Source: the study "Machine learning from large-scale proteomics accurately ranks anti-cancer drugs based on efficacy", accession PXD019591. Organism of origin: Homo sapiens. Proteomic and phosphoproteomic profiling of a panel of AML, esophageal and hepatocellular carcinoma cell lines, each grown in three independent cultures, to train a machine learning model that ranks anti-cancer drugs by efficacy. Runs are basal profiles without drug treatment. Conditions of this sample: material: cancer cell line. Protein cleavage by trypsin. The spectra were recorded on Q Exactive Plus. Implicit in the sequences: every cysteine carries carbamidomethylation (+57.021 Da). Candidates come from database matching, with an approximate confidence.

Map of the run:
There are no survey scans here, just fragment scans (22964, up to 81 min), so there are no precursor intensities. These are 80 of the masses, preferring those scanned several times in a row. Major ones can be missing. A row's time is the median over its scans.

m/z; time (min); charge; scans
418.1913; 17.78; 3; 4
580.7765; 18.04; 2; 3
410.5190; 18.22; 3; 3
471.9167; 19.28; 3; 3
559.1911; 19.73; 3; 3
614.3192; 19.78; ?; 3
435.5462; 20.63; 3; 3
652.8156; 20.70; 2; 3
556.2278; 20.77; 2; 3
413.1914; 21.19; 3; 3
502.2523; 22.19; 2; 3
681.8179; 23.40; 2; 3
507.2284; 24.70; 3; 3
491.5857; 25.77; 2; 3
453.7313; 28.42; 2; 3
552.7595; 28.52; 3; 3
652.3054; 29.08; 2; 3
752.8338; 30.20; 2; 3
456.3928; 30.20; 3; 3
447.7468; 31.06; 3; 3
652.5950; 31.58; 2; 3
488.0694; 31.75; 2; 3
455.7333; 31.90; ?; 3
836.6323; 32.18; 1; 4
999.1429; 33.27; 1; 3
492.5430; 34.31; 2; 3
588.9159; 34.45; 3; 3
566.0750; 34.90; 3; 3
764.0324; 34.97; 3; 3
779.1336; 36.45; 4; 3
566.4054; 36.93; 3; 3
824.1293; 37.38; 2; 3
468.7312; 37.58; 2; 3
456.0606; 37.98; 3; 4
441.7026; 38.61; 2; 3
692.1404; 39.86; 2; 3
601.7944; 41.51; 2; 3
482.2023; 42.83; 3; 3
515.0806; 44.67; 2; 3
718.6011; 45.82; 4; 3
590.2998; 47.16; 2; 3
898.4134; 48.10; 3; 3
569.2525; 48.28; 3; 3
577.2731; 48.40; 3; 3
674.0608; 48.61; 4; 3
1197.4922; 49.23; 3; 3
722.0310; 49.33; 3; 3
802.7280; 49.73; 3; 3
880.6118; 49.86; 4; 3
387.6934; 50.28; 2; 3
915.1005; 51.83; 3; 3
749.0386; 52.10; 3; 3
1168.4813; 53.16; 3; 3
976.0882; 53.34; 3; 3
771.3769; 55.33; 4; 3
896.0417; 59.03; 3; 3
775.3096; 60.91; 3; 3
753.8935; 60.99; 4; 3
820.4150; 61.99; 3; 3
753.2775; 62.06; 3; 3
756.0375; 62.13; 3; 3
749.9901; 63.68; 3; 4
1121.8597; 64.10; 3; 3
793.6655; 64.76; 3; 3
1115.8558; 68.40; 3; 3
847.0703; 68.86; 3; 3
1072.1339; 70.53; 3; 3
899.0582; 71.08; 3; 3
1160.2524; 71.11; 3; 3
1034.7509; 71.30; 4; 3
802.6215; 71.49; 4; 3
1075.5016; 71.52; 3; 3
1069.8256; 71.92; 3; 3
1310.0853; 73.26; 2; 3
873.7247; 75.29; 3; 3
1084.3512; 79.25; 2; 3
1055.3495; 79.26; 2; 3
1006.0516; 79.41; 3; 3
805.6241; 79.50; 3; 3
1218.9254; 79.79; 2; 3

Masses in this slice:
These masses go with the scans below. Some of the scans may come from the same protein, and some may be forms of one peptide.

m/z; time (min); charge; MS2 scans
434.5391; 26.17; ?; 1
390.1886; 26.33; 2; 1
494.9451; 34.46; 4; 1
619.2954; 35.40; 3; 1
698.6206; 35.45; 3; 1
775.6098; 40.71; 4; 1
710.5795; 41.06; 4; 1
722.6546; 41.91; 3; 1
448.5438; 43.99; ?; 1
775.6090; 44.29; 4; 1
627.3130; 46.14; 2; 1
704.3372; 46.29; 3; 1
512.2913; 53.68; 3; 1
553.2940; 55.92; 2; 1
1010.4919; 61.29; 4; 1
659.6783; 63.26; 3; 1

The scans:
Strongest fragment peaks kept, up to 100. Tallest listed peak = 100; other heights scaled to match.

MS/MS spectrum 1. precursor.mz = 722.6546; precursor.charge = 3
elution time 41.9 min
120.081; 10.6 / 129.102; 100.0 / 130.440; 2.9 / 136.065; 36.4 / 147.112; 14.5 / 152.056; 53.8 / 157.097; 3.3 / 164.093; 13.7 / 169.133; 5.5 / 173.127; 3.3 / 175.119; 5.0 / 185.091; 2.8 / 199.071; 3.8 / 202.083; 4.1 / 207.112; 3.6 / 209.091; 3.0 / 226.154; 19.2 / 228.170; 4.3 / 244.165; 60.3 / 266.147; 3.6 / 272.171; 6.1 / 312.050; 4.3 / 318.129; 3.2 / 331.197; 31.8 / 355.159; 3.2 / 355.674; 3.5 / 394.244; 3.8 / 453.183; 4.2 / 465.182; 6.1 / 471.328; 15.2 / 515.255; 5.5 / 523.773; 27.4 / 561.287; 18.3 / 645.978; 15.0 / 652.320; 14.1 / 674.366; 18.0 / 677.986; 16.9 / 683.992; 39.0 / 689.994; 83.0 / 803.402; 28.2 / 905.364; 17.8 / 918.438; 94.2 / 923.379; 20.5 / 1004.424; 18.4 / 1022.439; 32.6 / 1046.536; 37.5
Proposed sequence: GGSGS[Phospho]HNWGTVKDELTESPK
Probability correct: 0.80
Not ruled out: GGSGSHNWGT[Phospho]VKDELTESPK 0.10; GGS[Phospho]GSHNWGTVKDELTESPK 0.10
The peaks do not settle the modification site.
Protein: SERPINE1 mRNA-binding protein 1 (SERBP1, Q8NC51)
Peak labels for the first candidate:
- 129.102: y1-H2O
- 147.112: y1
- 157.097: y3-H2O²⁺
- 185.091: int(SP)
- 202.083: b3
- 226.154: y2-H2O
- 228.170: int(VK)
- 244.165: y2
- 318.129: int(TES)
- 331.197: y3
- 465.182: b6-H3PO4
- 515.255: y9-NH3²⁺
- 523.773: y9²⁺
- 561.287: y5
- 674.366: y6
- 689.994: precursor-H3PO4³⁺
- 803.402: y7
- 918.438: y8
- 923.379: b10-H3PO4
- 1022.439: b11-H3PO4
- 1046.536: y9

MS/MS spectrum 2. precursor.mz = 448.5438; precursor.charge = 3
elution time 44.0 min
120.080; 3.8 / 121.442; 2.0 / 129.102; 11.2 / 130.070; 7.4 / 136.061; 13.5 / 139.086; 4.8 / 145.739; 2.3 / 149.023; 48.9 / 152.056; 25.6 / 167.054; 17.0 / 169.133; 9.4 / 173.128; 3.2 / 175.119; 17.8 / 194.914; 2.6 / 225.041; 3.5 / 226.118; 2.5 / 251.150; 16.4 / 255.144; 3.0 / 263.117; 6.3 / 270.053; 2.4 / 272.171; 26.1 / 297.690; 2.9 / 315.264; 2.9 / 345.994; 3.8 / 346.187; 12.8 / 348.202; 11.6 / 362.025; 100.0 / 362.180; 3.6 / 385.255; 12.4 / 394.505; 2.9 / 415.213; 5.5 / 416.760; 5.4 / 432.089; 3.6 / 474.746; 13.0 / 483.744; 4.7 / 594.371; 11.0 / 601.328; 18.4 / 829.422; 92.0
Proposed sequence: S[Phospho]PLHPMSEIPR
Probability correct: 0.99
Not ruled out: nothing close
Protein: E3 ubiquitin-protein ligase RLIM (RLIM, Q9NVW2)
Peak labels:
- 175.119: y1
- 255.144: y2-NH3
- 272.171: y2
- 348.202: int(PLH)
- 385.255: y3
- 415.213: y7²⁺
- 483.744: y8²⁺
- 601.328: y5
- 829.422: y7

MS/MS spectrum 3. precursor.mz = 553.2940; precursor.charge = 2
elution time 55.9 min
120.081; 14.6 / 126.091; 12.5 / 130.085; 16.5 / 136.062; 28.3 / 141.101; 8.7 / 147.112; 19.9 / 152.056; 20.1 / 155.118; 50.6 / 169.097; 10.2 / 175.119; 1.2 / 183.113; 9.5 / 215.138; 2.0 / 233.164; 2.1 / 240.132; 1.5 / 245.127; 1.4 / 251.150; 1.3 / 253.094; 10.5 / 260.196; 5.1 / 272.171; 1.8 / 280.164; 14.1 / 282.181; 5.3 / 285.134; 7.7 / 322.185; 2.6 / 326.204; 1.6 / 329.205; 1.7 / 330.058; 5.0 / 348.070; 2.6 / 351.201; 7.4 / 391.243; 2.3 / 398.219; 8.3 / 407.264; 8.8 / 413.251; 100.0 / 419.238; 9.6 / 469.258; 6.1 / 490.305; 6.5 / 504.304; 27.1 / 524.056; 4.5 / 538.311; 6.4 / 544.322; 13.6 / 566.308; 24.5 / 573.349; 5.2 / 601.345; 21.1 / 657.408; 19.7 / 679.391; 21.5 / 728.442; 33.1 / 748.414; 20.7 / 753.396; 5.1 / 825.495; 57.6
Proposed sequence: S[Phospho]LPALHFIK
Probability correct: 0.99
Not ruled out: nothing close
Protein: Isoform IB of Tyrosine-protein kinase ABL1 (ABL1, P00519-2)
Peak labels:
- 120.081: imm(F)
- 130.085: y1-NH3
- 141.101: int(PA-CO)
- 147.112: y1
- 169.097: int(PA)
- 183.113: b2-H3PO4
- 251.150: int(LH)
- 253.094: a2
- 260.196: y2
- 280.164: b3-H3PO4
- 282.181: int(LPA)
- 285.134: int(HF)
- 322.185: int(ALH)
- 329.205: y5²⁺
- 351.201: b4-H3PO4
- 398.219: int(LHF)
- 407.264: y3
- 413.251: y7²⁺
- 419.238: int(PALH)
- 504.304: precursor-H3PO4²⁺
- 544.322: y4
- 566.308: int(PALHF)
- 601.345: b6-H3PO4
- 657.408: y5
- 679.391: int(PALHFI)
- 728.442: y6
- 748.414: b7-H3PO4
- 825.495: y7

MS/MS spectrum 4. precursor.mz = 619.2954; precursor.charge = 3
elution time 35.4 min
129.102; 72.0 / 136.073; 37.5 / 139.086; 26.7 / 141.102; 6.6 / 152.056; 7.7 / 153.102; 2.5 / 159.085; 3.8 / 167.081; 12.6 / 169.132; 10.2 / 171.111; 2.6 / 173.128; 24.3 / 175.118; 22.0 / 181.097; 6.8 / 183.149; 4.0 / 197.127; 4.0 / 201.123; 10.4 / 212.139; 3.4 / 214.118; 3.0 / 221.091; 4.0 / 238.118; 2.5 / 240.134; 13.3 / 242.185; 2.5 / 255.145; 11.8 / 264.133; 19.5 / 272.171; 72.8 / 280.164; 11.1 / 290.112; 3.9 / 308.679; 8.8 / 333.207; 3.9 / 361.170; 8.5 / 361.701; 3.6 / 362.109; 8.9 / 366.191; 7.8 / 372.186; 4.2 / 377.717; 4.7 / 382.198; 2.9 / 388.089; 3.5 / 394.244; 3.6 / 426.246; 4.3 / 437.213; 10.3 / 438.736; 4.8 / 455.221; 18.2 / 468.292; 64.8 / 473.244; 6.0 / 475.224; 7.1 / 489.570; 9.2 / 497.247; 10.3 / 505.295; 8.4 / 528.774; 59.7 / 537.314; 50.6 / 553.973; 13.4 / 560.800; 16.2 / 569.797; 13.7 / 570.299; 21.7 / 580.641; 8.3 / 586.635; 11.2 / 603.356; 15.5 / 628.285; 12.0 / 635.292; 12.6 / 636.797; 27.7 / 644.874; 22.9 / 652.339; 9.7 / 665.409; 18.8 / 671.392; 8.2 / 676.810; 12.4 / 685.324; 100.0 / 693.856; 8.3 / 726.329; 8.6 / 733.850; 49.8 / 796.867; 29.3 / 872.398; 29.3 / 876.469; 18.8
Proposed sequence: GGEKT[Phospho]PVSGSLKS[Phospho]PVPR
Probability correct: 0.99
Not ruled out: nothing close
Protein: THO complex subunit 2 (THOC2, Q8NI27)
Peak labels:
- 175.118: y1
- 255.145: y2-NH3
- 272.171: y2
- 333.207: y6-H3PO4²⁺
- 372.186: b4
- 382.198: y6²⁺
- 438.736: y7²⁺
- 455.221: b5-H3PO4
- 468.292: y4
- 473.244: y8-H2O²⁺
- 505.295: y10-H3PO4²⁺
- 537.314: y5-H3PO4
- 586.635: precursor-H3PO4³⁺
- 603.356: y12-H3PO4²⁺
- 635.292: y5
- 652.339: y12²⁺
- 665.409: y6-H3PO4
- 693.856: y13-H3PO4²⁺
- 876.469: y7

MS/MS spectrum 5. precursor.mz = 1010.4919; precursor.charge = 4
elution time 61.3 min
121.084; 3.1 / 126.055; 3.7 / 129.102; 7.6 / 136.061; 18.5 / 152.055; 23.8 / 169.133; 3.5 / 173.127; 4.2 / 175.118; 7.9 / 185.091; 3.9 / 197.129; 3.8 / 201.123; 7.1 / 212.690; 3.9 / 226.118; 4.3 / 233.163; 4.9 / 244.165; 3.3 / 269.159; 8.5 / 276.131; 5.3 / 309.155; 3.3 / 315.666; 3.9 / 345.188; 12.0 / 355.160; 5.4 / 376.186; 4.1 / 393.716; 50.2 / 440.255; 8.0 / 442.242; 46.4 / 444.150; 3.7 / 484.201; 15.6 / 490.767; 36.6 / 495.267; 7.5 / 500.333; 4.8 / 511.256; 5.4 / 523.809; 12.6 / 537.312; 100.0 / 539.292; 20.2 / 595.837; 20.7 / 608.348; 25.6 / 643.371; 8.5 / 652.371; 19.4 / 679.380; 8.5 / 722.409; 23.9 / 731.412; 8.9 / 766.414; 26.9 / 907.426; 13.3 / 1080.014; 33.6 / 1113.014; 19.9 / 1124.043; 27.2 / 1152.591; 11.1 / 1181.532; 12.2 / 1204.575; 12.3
Proposed sequence: GSPPRPPPPPPLLGTVSS[Phospho]PSSS[Phospho]PTHLWTGEVSAAPPPAR
Probability correct: 0.40
Not ruled out: GSPPRPPPPPPLLGTVSS[Phospho]PSS[Phospho]SPTHLWTGEVSAAPPPAR 0.10; GSPPRPPPPPPLLGTVSS[Phospho]PS[Phospho]SSPTHLWTGEVSAAPPPAR 0.05; GSPPRPPPPPPLLGTVS[Phospho]SPSSS[Phospho]PTHLWTGEVSAAPPPAR 0.05
The peaks do not settle the modification site.
Protein: Protein FAM117B (FAM117B, Q6P1L5), if the peptide is right
Peak labels for the first candidate:
- 173.127: int(TV-CO)
- 175.118: y1
- 185.091: int(SP)
- 201.123: int(TV)
- 269.159: y5²⁺
- 345.188: b7²⁺
- 393.716: b8²⁺
- 440.255: y4
- 442.242: b9²⁺
- 490.767: b10²⁺
- 495.267: b5
- 537.312: y5
- 539.292: b11²⁺
- 595.837: b12²⁺
- 608.348: y6
- 643.371: b13-H2O²⁺
- 652.371: b13²⁺
- 679.380: y7
- 722.409: b15-H2O²⁺
- 731.412: b15²⁺
- 766.414: y8
- 1113.014: y21²⁺
- 1152.591: y12

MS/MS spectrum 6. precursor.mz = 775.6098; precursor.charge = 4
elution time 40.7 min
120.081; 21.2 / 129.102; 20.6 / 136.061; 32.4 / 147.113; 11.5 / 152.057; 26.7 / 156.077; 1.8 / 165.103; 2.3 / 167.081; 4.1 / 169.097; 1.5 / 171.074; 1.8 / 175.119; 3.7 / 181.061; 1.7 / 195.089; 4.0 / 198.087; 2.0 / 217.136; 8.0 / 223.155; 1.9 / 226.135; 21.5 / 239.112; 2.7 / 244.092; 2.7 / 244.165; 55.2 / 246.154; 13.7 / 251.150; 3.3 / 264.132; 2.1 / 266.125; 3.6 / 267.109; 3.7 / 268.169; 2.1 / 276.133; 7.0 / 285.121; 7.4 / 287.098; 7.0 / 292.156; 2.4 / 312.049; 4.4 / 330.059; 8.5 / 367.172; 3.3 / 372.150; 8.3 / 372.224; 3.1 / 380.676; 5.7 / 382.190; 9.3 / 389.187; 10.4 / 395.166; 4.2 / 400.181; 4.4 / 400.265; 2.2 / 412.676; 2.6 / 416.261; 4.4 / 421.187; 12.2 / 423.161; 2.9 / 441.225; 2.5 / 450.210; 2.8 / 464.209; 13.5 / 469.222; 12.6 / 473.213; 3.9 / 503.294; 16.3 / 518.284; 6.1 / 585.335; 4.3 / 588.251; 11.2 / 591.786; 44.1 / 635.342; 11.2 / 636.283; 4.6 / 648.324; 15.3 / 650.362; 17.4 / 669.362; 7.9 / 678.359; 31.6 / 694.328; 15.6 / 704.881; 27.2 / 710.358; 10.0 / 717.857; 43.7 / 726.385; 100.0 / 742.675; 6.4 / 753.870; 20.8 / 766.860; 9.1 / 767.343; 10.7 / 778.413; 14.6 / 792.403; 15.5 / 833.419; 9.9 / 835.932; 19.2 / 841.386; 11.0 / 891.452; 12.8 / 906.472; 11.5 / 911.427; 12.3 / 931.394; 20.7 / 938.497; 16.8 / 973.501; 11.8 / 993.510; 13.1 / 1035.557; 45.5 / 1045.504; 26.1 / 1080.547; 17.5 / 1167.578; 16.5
Proposed sequence: MIHSPQM[Oxidation]SQFQSLTHQS[Phospho]PPQQNVQPK
Probability correct: 0.75
Not ruled out: MIHSPQM[Oxidation]SQFQS[Phospho]LTHQSPPQQNVQPK 0.10; MIHSPQM[Oxidation]SQFQSLT[Phospho]HQSPPQQNVQPK 0.10
The peaks do not settle the modification site.
Protein: Bromodomain-containing protein 4 (BRD4, O60885)
Peak labels for the first candidate:
- 120.081: imm(F)
- 129.102: y1-H2O
- 147.113: y1
- 217.136: a2
- 244.165: y2
- 367.172: int(THQ)
- 372.224: y3
- 382.190: b3
- 412.676: b7-NH3²⁺
- 421.187: b7²⁺
- 441.225: a4
- 450.210: int(HSPQ)
- 469.222: b4
- 518.284: y9²⁺
- 585.335: y5
- 694.328: b6
- 835.932: y15-H3PO4²⁺
- 938.497: y8
- 973.501: y17-H3PO4²⁺
- 1035.557: y9

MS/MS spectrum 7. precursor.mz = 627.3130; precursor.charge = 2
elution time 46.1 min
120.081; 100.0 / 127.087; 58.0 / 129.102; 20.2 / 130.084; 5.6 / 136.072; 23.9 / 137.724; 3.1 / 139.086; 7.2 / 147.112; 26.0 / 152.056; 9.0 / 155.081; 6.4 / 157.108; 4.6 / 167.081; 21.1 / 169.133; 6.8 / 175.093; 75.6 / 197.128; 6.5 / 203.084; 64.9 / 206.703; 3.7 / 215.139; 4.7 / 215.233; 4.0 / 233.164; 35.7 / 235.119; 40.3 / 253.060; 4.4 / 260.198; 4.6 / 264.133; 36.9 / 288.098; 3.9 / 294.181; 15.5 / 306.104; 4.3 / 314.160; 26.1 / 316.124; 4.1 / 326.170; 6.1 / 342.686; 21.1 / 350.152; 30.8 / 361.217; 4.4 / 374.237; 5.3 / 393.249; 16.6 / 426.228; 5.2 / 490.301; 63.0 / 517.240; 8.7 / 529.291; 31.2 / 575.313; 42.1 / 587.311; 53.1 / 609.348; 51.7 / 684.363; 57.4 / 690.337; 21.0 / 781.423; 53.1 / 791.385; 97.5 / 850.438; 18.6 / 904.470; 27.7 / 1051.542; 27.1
Proposed sequence: AMFLTDSNNIK
Probability correct: 0.99
Not ruled out: nothing close
Protein: Lysine--tRNA ligase (KARS1, Q15046)
Peak labels:
- 120.081: imm(F)
- 129.102: y1-H2O
- 130.084: y1-NH3
- 147.112: y1
- 175.093: a2
- 197.128: int(LT-H2O)
- 203.084: b2
- 215.139: int(LT)
- 260.198: y2
- 316.124: int(SNN)
- 350.152: b3
- 374.237: y3
- 575.313: y5
- 690.337: y6
- 791.385: y7
- 904.470: y8
- 1051.542: y9

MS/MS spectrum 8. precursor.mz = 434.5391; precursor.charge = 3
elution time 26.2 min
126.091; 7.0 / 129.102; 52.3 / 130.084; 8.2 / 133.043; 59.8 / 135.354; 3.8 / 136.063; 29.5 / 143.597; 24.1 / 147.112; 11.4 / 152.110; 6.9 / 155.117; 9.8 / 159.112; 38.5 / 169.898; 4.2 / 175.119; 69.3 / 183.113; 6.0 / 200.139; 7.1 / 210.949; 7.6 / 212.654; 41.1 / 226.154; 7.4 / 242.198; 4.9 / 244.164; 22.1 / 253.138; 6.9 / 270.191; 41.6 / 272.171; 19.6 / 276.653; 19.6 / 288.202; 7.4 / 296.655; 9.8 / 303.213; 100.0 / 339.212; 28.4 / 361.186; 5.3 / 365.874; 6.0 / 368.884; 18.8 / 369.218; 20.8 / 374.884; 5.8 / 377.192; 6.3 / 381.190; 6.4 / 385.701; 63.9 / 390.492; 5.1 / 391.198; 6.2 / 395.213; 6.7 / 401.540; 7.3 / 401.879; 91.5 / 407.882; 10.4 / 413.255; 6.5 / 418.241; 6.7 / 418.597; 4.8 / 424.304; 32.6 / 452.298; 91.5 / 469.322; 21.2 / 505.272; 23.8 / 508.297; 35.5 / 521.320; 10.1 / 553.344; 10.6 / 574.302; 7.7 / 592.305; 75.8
Proposed sequence: RIS[Phospho]ICSSDKR
Probability correct: 0.99
Not ruled out: nothing close
Protein: Histone deacetylase 1 (HDAC1, Q13547)
Peak labels:
- 133.043: imm(C(cam))
- 143.597: y2-NH3²⁺
- 152.110: y2²⁺
- 175.119: y1
- 242.198: a2
- 253.138: y4²⁺
- 270.191: b2
- 296.655: y5²⁺
- 303.213: y2
- 339.212: b3-H3PO4
- 401.879: precursor-H3PO4³⁺
- 418.241: y3
- 452.298: b4-H3PO4
- 505.272: y4
- 592.305: y5

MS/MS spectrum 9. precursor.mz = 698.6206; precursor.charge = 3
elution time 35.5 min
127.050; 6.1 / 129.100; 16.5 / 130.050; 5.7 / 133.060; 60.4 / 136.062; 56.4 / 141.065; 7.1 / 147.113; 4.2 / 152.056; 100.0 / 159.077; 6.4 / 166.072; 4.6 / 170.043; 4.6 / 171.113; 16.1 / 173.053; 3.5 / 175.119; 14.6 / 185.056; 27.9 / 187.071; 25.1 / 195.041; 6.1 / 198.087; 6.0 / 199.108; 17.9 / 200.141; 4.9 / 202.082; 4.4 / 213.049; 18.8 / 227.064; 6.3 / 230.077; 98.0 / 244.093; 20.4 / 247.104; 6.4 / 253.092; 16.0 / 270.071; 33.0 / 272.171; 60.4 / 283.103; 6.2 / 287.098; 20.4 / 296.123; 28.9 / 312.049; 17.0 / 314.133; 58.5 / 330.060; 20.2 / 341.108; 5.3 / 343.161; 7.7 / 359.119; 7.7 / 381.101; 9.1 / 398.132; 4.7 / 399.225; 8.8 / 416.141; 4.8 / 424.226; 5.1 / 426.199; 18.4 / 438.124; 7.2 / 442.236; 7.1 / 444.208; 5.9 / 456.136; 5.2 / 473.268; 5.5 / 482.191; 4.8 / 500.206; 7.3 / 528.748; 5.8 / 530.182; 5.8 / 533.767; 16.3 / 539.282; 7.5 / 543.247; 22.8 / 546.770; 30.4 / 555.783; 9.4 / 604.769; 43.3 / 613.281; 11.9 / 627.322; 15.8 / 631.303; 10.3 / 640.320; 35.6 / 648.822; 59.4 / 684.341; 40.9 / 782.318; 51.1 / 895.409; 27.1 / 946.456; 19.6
Proposed sequence: unidentified

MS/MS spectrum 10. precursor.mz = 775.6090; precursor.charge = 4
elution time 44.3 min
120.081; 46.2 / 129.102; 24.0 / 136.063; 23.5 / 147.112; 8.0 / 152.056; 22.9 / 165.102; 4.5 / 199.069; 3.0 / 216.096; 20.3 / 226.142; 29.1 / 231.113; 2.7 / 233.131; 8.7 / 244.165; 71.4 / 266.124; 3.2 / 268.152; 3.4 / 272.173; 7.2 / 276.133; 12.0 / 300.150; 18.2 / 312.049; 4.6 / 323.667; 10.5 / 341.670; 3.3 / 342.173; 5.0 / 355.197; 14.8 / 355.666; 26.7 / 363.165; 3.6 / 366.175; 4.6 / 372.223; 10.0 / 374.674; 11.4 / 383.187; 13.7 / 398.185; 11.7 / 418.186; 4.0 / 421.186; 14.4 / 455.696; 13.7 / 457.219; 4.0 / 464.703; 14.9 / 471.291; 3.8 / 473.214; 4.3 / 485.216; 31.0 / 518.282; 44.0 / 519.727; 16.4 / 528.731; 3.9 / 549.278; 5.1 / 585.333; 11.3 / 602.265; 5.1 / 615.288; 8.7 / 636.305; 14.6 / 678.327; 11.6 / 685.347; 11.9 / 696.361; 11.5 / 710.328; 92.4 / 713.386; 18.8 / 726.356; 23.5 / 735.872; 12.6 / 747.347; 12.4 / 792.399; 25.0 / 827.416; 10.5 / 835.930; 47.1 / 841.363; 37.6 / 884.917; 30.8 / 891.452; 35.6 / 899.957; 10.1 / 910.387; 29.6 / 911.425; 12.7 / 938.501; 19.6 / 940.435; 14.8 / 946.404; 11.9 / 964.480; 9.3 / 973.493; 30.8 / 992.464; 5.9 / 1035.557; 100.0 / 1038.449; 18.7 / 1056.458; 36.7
Proposed sequence: M[Oxidation]IHSPQMSQFQSLTHQS[Phospho]PPQQNVQPK
Probability correct: 0.90
Not ruled out: M[Oxidation]IHSPQMSQFQSLT[Phospho]HQSPPQQNVQPK 0.05
The peaks do not settle the modification site.
Protein: Bromodomain-containing protein 4 (BRD4, O60885)
Peak labels for the first candidate:
- 120.081: imm(F)
- 129.102: y1-H2O
- 147.112: y1
- 216.096: int(SQ)
- 233.131: a2
- 244.165: y2
- 266.124: int(HQ)
- 276.133: int(QF)
- 355.197: y3-NH3
- 355.666: b6²⁺
- 363.165: int(SQF)
- 372.223: y3
- 398.185: b3
- 421.186: b7²⁺
- 455.696: b8-H2O²⁺
- 457.219: a4
- 464.703: b8²⁺
- 471.291: y4
- 485.216: b4
- 518.282: y9²⁺
- 519.727: b9-H2O²⁺
- 528.731: b9²⁺
- 585.333: y5
- 602.265: b10²⁺
- 685.347: y12-H3PO4²⁺
- 696.361: y6-NH3
- 710.328: b6
- 713.386: y6
- 735.872: y13-H3PO4²⁺
- 835.930: y15-H3PO4²⁺
- 841.363: b7
- 884.917: y15²⁺
- 899.957: y16-H3PO4²⁺
- 910.387: b8-H2O
- 938.501: y8
- 940.435: b16-H2O²⁺
- 973.493: y17-H3PO4²⁺
- 992.464: b9-CH4SO
- 1035.557: y9
- 1038.449: b9-H2O
- 1056.458: b9

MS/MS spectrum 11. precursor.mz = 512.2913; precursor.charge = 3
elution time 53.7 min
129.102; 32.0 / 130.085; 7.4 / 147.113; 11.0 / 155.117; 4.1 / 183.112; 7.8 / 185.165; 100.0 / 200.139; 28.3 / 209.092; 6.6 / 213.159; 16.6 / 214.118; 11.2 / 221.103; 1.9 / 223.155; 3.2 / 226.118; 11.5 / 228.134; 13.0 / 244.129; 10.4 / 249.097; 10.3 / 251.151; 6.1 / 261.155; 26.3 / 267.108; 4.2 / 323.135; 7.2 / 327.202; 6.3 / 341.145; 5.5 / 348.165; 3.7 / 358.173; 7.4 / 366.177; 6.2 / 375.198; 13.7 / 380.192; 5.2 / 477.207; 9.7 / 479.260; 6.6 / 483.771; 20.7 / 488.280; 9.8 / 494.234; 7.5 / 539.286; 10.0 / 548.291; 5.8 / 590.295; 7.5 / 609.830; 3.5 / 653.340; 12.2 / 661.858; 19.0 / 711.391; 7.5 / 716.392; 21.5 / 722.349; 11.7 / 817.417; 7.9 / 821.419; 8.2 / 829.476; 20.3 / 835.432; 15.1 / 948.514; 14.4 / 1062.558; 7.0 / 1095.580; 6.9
Proposed sequence: LVNLQ[Deamidated]HLDLLNNK
Probability correct: 0.98
Not ruled out: nothing close
Protein: Leucine-rich repeat-containing protein 59 (LRRC59, Q96AG4)
Peak labels:
- 129.102: y1-H2O
- 130.085: y1-NH3
- 147.113: y1
- 185.165: a2
- 200.139: int(NL-CO)
- 213.159: b2
- 214.118: int(VN)
- 223.155: int(HL-CO)
- 228.134: int(NL)
- 244.129: y2-NH3
- 251.151: int(HL)
- 261.155: y2
- 267.108: int(Q[Deamidated]H)
- 327.202: b3
- 358.173: y3-NH3
- 366.177: int(HLD)
- 375.198: y3
- 380.192: int(LQ[Deamidated]H)
- 479.260: int(HLDL)
- 483.771: y8²⁺
- 488.280: y4
- 494.234: int(NLQ[Deamidated]H)
- 539.286: y9-H2O²⁺
- 548.291: y9²⁺
- 653.340: y11-NH3²⁺
- 661.858: y11²⁺
- 711.391: y12²⁺
- 716.392: y6
- 829.476: y7
- 1095.580: y9

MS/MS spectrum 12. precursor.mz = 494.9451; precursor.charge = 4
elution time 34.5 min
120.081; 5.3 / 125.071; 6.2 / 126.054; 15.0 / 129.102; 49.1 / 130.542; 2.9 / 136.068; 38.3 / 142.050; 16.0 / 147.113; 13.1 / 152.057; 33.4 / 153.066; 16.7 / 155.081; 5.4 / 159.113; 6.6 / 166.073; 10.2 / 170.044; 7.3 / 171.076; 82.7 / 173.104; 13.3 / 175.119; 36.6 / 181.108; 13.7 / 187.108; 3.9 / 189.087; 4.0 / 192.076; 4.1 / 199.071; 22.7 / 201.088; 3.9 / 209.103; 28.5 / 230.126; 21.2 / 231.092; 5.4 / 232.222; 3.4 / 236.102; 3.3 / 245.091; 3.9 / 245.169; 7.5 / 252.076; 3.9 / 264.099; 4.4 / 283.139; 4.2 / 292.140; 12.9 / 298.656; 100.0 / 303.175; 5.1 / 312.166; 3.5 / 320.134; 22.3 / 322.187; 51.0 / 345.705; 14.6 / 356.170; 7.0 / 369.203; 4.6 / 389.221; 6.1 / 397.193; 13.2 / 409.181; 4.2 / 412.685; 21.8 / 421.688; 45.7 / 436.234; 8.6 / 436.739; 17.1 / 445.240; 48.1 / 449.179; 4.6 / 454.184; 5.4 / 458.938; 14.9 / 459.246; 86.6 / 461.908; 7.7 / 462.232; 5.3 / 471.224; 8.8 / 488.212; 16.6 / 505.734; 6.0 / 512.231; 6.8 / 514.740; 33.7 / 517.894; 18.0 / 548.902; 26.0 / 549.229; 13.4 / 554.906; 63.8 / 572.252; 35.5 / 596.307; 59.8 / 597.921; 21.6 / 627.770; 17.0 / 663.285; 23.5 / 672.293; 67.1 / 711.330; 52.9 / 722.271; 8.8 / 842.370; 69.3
Proposed sequence: S[Phospho]EEAHAEDSVMDHHFR
Probability correct: 0.99
Not ruled out: nothing close
Protein: SERPINE1 mRNA-binding protein 1 (SERBP1, Q8NC51)
Peak labels:
- 120.081: imm(F)
- 159.113: int(SV-CO)
- 175.119: y1
- 181.108: int(AH-CO)
- 187.108: int(SV)
- 199.071: b2-H3PO4
- 201.088: int(EA)
- 209.103: int(AH)
- 230.126: y3²⁺
- 298.656: y4²⁺
- 322.187: y2
- 356.170: y5²⁺
- 409.181: int(EAHA)
- 412.685: y6-H2O²⁺
- 421.688: y6²⁺
- 459.246: y3
- 471.224: y7²⁺
- 505.734: y8-H2O²⁺
- 514.740: y8²⁺
- 517.894: y13³⁺
- 572.252: y9²⁺
- 596.307: y4
- 627.770: y10-H2O²⁺
- 663.285: y11-H2O²⁺
- 672.293: y11²⁺
- 711.330: y5
- 842.370: y6

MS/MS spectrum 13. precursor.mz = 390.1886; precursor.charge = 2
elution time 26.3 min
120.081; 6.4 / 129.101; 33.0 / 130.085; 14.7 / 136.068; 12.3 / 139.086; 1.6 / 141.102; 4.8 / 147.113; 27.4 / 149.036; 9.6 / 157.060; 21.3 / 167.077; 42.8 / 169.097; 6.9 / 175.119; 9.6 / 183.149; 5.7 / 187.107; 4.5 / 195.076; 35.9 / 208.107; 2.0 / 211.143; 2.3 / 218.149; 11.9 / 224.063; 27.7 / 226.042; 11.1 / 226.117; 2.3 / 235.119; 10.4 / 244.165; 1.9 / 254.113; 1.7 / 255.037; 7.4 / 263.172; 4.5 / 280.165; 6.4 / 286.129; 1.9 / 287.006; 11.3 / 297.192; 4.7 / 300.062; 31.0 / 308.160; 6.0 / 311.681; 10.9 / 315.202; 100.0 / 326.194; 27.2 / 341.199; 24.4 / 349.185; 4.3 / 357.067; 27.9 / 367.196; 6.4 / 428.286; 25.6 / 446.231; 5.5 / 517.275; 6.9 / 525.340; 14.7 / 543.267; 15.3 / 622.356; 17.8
Proposed sequence: SS[Phospho]PLPAK
Probability correct: 0.75
Not ruled out: S[Phospho]SPLPAK 0.20
The peaks do not settle the modification site.
Protein: 7SK snRNA methylphosphate capping enzyme (MEPCE, Q7L2J0)
Peak labels for the first candidate:
- 129.101: y1-H2O
- 130.085: y1-NH3
- 147.113: y1
- 157.060: b2-H3PO4
- 218.149: y2
- 254.113: b3-H3PO4
- 255.037: b2
- 263.172: y5²⁺
- 297.192: y3-H2O
- 315.202: y3
- 341.199: precursor-H3PO4²⁺
- 367.196: b4-H3PO4
- 428.286: y4
- 525.340: y5

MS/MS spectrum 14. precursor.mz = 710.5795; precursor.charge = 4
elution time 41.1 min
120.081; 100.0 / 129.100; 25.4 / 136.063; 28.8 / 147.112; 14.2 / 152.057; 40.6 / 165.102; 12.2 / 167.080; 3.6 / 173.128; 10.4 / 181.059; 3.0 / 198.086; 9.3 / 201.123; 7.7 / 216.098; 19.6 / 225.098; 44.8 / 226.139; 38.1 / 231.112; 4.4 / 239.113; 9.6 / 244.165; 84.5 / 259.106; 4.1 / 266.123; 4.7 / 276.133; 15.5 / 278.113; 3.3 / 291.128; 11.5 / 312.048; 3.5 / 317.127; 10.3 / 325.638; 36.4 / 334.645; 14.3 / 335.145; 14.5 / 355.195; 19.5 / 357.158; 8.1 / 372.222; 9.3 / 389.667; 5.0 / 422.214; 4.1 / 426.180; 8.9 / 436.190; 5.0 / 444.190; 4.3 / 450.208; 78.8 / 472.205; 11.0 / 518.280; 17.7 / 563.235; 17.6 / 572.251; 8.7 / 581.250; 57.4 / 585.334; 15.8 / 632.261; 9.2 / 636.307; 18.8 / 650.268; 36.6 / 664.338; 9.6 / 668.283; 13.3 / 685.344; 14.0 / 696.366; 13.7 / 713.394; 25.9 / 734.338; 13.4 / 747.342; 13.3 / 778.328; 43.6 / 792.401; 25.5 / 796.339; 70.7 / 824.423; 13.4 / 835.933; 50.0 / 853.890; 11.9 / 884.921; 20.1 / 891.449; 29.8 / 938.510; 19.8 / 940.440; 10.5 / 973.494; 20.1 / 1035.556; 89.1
Compared with scan 10, the neutral mass is about 260.12 Da lighter. Shared peaks include that scan's y2, y3, y5, y6, y8, y9, y9²⁺ and y15²⁺. Moved by the same mass, divided by the ion's charge: that scan's b4 to 225.098 (b2 here), b6 to 450.208 (b4 here), b7 to 581.250 (b5 here), b7²⁺ to 291.128 (b5²⁺ here), b8²⁺ to 334.645 (b6²⁺ here).
Proposed sequence: HSPQMSQFQSLTHQS[Phospho]PPQQNVQPK
Probability correct: 0.98
Not ruled out: nothing close
Protein: Bromodomain-containing protein 4 (BRD4, O60885)
Peak labels:
- 120.081: imm(F)
- 129.100: y1-H2O
- 147.112: y1
- 173.128: int(SL-CO)
- 198.086: int(SQ-H2O)
- 201.123: int(SL)
- 216.098: int(SQ)
- 225.098: b2
- 239.113: int(TH)
- 244.165: y2
- 266.123: int(HQ)
- 276.133: int(QF)
- 291.128: b5²⁺
- 325.638: b6-H2O²⁺
- 334.645: b6²⁺
- 355.195: y3-NH3
- 357.158: int(PQM)
- 372.222: y3
- 389.667: b7-H2O²⁺
- 422.214: a4
- 444.190: int(SPQM)
- 450.208: b4
- 472.205: b8²⁺
- 518.280: y9²⁺
- 563.235: b5-H2O
- 572.251: int(PQMSQ)
- 581.250: b5
- 585.334: y5
- 650.268: b6-H2O
- 664.338: int(PPQQNV)
- 668.283: b6
- 685.344: y12-H3PO4²⁺
- 696.366: y6-NH3
- 713.394: y6
- 734.338: y12²⁺
- 778.328: b7-H2O
- 796.339: b7
- 824.423: y7-NH3
- 835.933: y15-H3PO4²⁺
- 853.890: b15-H3PO4²⁺
- 884.921: y15²⁺
- 938.510: y8
- 940.440: y16-NH3²⁺
- 973.494: y17-H3PO4²⁺
- 1035.556: y9

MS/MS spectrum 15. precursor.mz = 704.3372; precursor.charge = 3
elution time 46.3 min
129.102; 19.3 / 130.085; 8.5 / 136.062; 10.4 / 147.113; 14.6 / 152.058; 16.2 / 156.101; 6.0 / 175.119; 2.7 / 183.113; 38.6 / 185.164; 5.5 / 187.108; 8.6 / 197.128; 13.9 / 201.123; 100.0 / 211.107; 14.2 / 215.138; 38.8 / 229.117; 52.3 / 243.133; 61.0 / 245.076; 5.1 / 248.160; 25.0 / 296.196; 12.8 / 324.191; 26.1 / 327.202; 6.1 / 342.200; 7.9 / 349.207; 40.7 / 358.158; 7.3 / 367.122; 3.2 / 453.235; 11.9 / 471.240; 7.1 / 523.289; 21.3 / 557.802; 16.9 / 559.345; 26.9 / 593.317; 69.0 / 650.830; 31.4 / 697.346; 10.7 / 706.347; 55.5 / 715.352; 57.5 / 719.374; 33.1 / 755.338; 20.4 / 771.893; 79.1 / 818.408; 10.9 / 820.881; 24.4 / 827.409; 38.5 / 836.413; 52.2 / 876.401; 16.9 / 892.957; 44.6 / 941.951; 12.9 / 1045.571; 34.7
Proposed sequence: EVIEIEDAS[Phospho]PTKCPITTK
Probability correct: 0.99
Not ruled out: nothing close
Protein: Transcriptional regulator ATRX (ATRX, P46100)
Peak labels:
- 129.102: y1-H2O
- 130.085: y1-NH3
- 147.113: y1
- 197.128: int(IT-H2O)
- 201.123: a2
- 211.107: b2-H2O
- 215.138: int(IT)
- 229.117: b2
- 243.133: int(IE)
- 245.076: int(ED)
- 248.160: y2
- 324.191: b3-H2O
- 327.202: int(PTK)
- 342.200: b3
- 349.207: y3
- 358.158: int(IED)
- 453.235: b4-H2O
- 471.240: b4
- 523.289: y9²⁺
- 557.802: y10-H3PO4²⁺
- 559.345: y5
- 593.317: y11-H3PO4²⁺
- 650.830: y12-H3PO4²⁺
- 715.352: y13-H3PO4²⁺
- 719.374: y6
- 755.338: y13-H2O²⁺
- 771.893: y14-H3PO4²⁺
- 820.881: y14²⁺
- 836.413: y15-H3PO4²⁺
- 876.401: y15-H2O²⁺
- 892.957: y16-H3PO4²⁺
- 941.951: y16²⁺
- 1045.571: y9

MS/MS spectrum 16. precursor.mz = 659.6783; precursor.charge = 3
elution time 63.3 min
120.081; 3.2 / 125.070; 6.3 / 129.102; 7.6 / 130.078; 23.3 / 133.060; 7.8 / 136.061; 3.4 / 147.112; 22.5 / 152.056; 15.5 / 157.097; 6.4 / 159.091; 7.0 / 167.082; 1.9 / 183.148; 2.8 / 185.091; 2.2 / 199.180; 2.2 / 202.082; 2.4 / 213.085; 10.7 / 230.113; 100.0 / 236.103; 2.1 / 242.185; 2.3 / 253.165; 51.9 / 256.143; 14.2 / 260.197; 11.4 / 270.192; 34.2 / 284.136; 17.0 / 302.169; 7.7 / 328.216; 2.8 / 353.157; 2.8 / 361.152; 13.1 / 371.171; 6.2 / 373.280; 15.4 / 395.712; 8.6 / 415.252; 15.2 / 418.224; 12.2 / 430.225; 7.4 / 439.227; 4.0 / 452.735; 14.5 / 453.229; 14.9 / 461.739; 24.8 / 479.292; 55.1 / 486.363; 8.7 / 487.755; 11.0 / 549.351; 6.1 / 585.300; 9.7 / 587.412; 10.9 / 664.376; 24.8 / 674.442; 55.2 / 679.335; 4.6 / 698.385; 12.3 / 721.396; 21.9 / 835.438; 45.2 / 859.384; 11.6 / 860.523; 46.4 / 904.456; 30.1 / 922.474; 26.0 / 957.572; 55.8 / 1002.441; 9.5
Proposed sequence: IRPLS[Phospho]DGNSPWSTILIK
Probability correct: 0.99
Not ruled out: nothing close
Protein: Mitogen-activated protein kinase kinase kinase 21 (MAP3K21, Q5TCX8)
Peak labels:
- 129.102: y1-H2O
- 147.112: y1
- 157.097: int(SP-CO)
- 159.091: imm(W)
- 167.082: int(SP-H2O)
- 185.091: int(SP)
- 202.082: int(NS)
- 242.185: y2-H2O
- 253.165: b2-NH3
- 256.143: int(PW-CO)
- 260.197: y2
- 270.192: b2
- 284.136: int(PW)
- 302.169: int(STI)
- 353.157: int(SPW-H2O)
- 371.171: int(SPW)
- 373.280: y3
- 415.252: int(STIL)
- 418.224: b8-H3PO4²⁺
- 461.739: b9-H3PO4²⁺
- 479.292: y8²⁺
- 486.363: y4
- 549.351: b5-H3PO4
- 585.300: int(PWSTI)
- 587.412: y5
- 664.376: b6-H3PO4
- 674.442: y6
- 698.385: int(PWSTIL)
- 721.396: b7-H3PO4
- 835.438: b8-H3PO4
- 860.523: y7
- 922.474: b9-H3PO4
- 957.572: y8
- 1002.441: b9-H2O

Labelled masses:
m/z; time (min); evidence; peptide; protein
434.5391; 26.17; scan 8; RIS[Phospho]ICSSDKR; HDAC1
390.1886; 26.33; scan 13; SS[Phospho]PLPAK (site uncertain); MEPCE
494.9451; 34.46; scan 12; S[Phospho]EEAHAEDSVMDHHFR; SERBP1
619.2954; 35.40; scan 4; GGEKT[Phospho]PVSGSLKS[Phospho]PVPR; THOC2
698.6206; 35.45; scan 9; unknown; -
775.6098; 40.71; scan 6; MIHSPQM[Oxidation]SQFQSLTHQS[Phospho]PPQQNVQPK (site uncertain); BRD4
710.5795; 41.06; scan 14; HSPQMSQFQSLTHQS[Phospho]PPQQNVQPK; BRD4
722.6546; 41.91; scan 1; GGSGS[Phospho]HNWGTVKDELTESPK (site uncertain); SERBP1
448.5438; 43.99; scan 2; S[Phospho]PLHPMSEIPR; RLIM
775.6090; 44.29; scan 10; M[Oxidation]IHSPQMSQFQSLTHQS[Phospho]PPQQNVQPK (site uncertain); BRD4
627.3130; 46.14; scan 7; AMFLTDSNNIK; KARS1
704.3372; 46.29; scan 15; EVIEIEDAS[Phospho]PTKCPITTK; ATRX
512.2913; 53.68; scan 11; LVNLQ[Deamidated]HLDLLNNK; LRRC59
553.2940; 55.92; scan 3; S[Phospho]LPALHFIK; ABL1
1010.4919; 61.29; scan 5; GSPPRPPPPPPLLGTVSS[Phospho]PSSS[Phospho]PTHLWTGEVSAAPPPAR (only a guess); FAM117B, if the peptide is right
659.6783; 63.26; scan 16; IRPLS[Phospho]DGNSPWSTILIK; MAP3K21

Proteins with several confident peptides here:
- Scans 1 and 12: 2 peptides of SERPINE1 mRNA-binding protein 1 (SERBP1, Q8NC51). These scans cover residues 217-236 and 330-345 of its 408 residues.
- Scans 6, 10 and 14: 2 peptides of Bromodomain-containing protein 4 (BRD4, O60885). These scans cover residues 1067-1092 of its 1362 residues.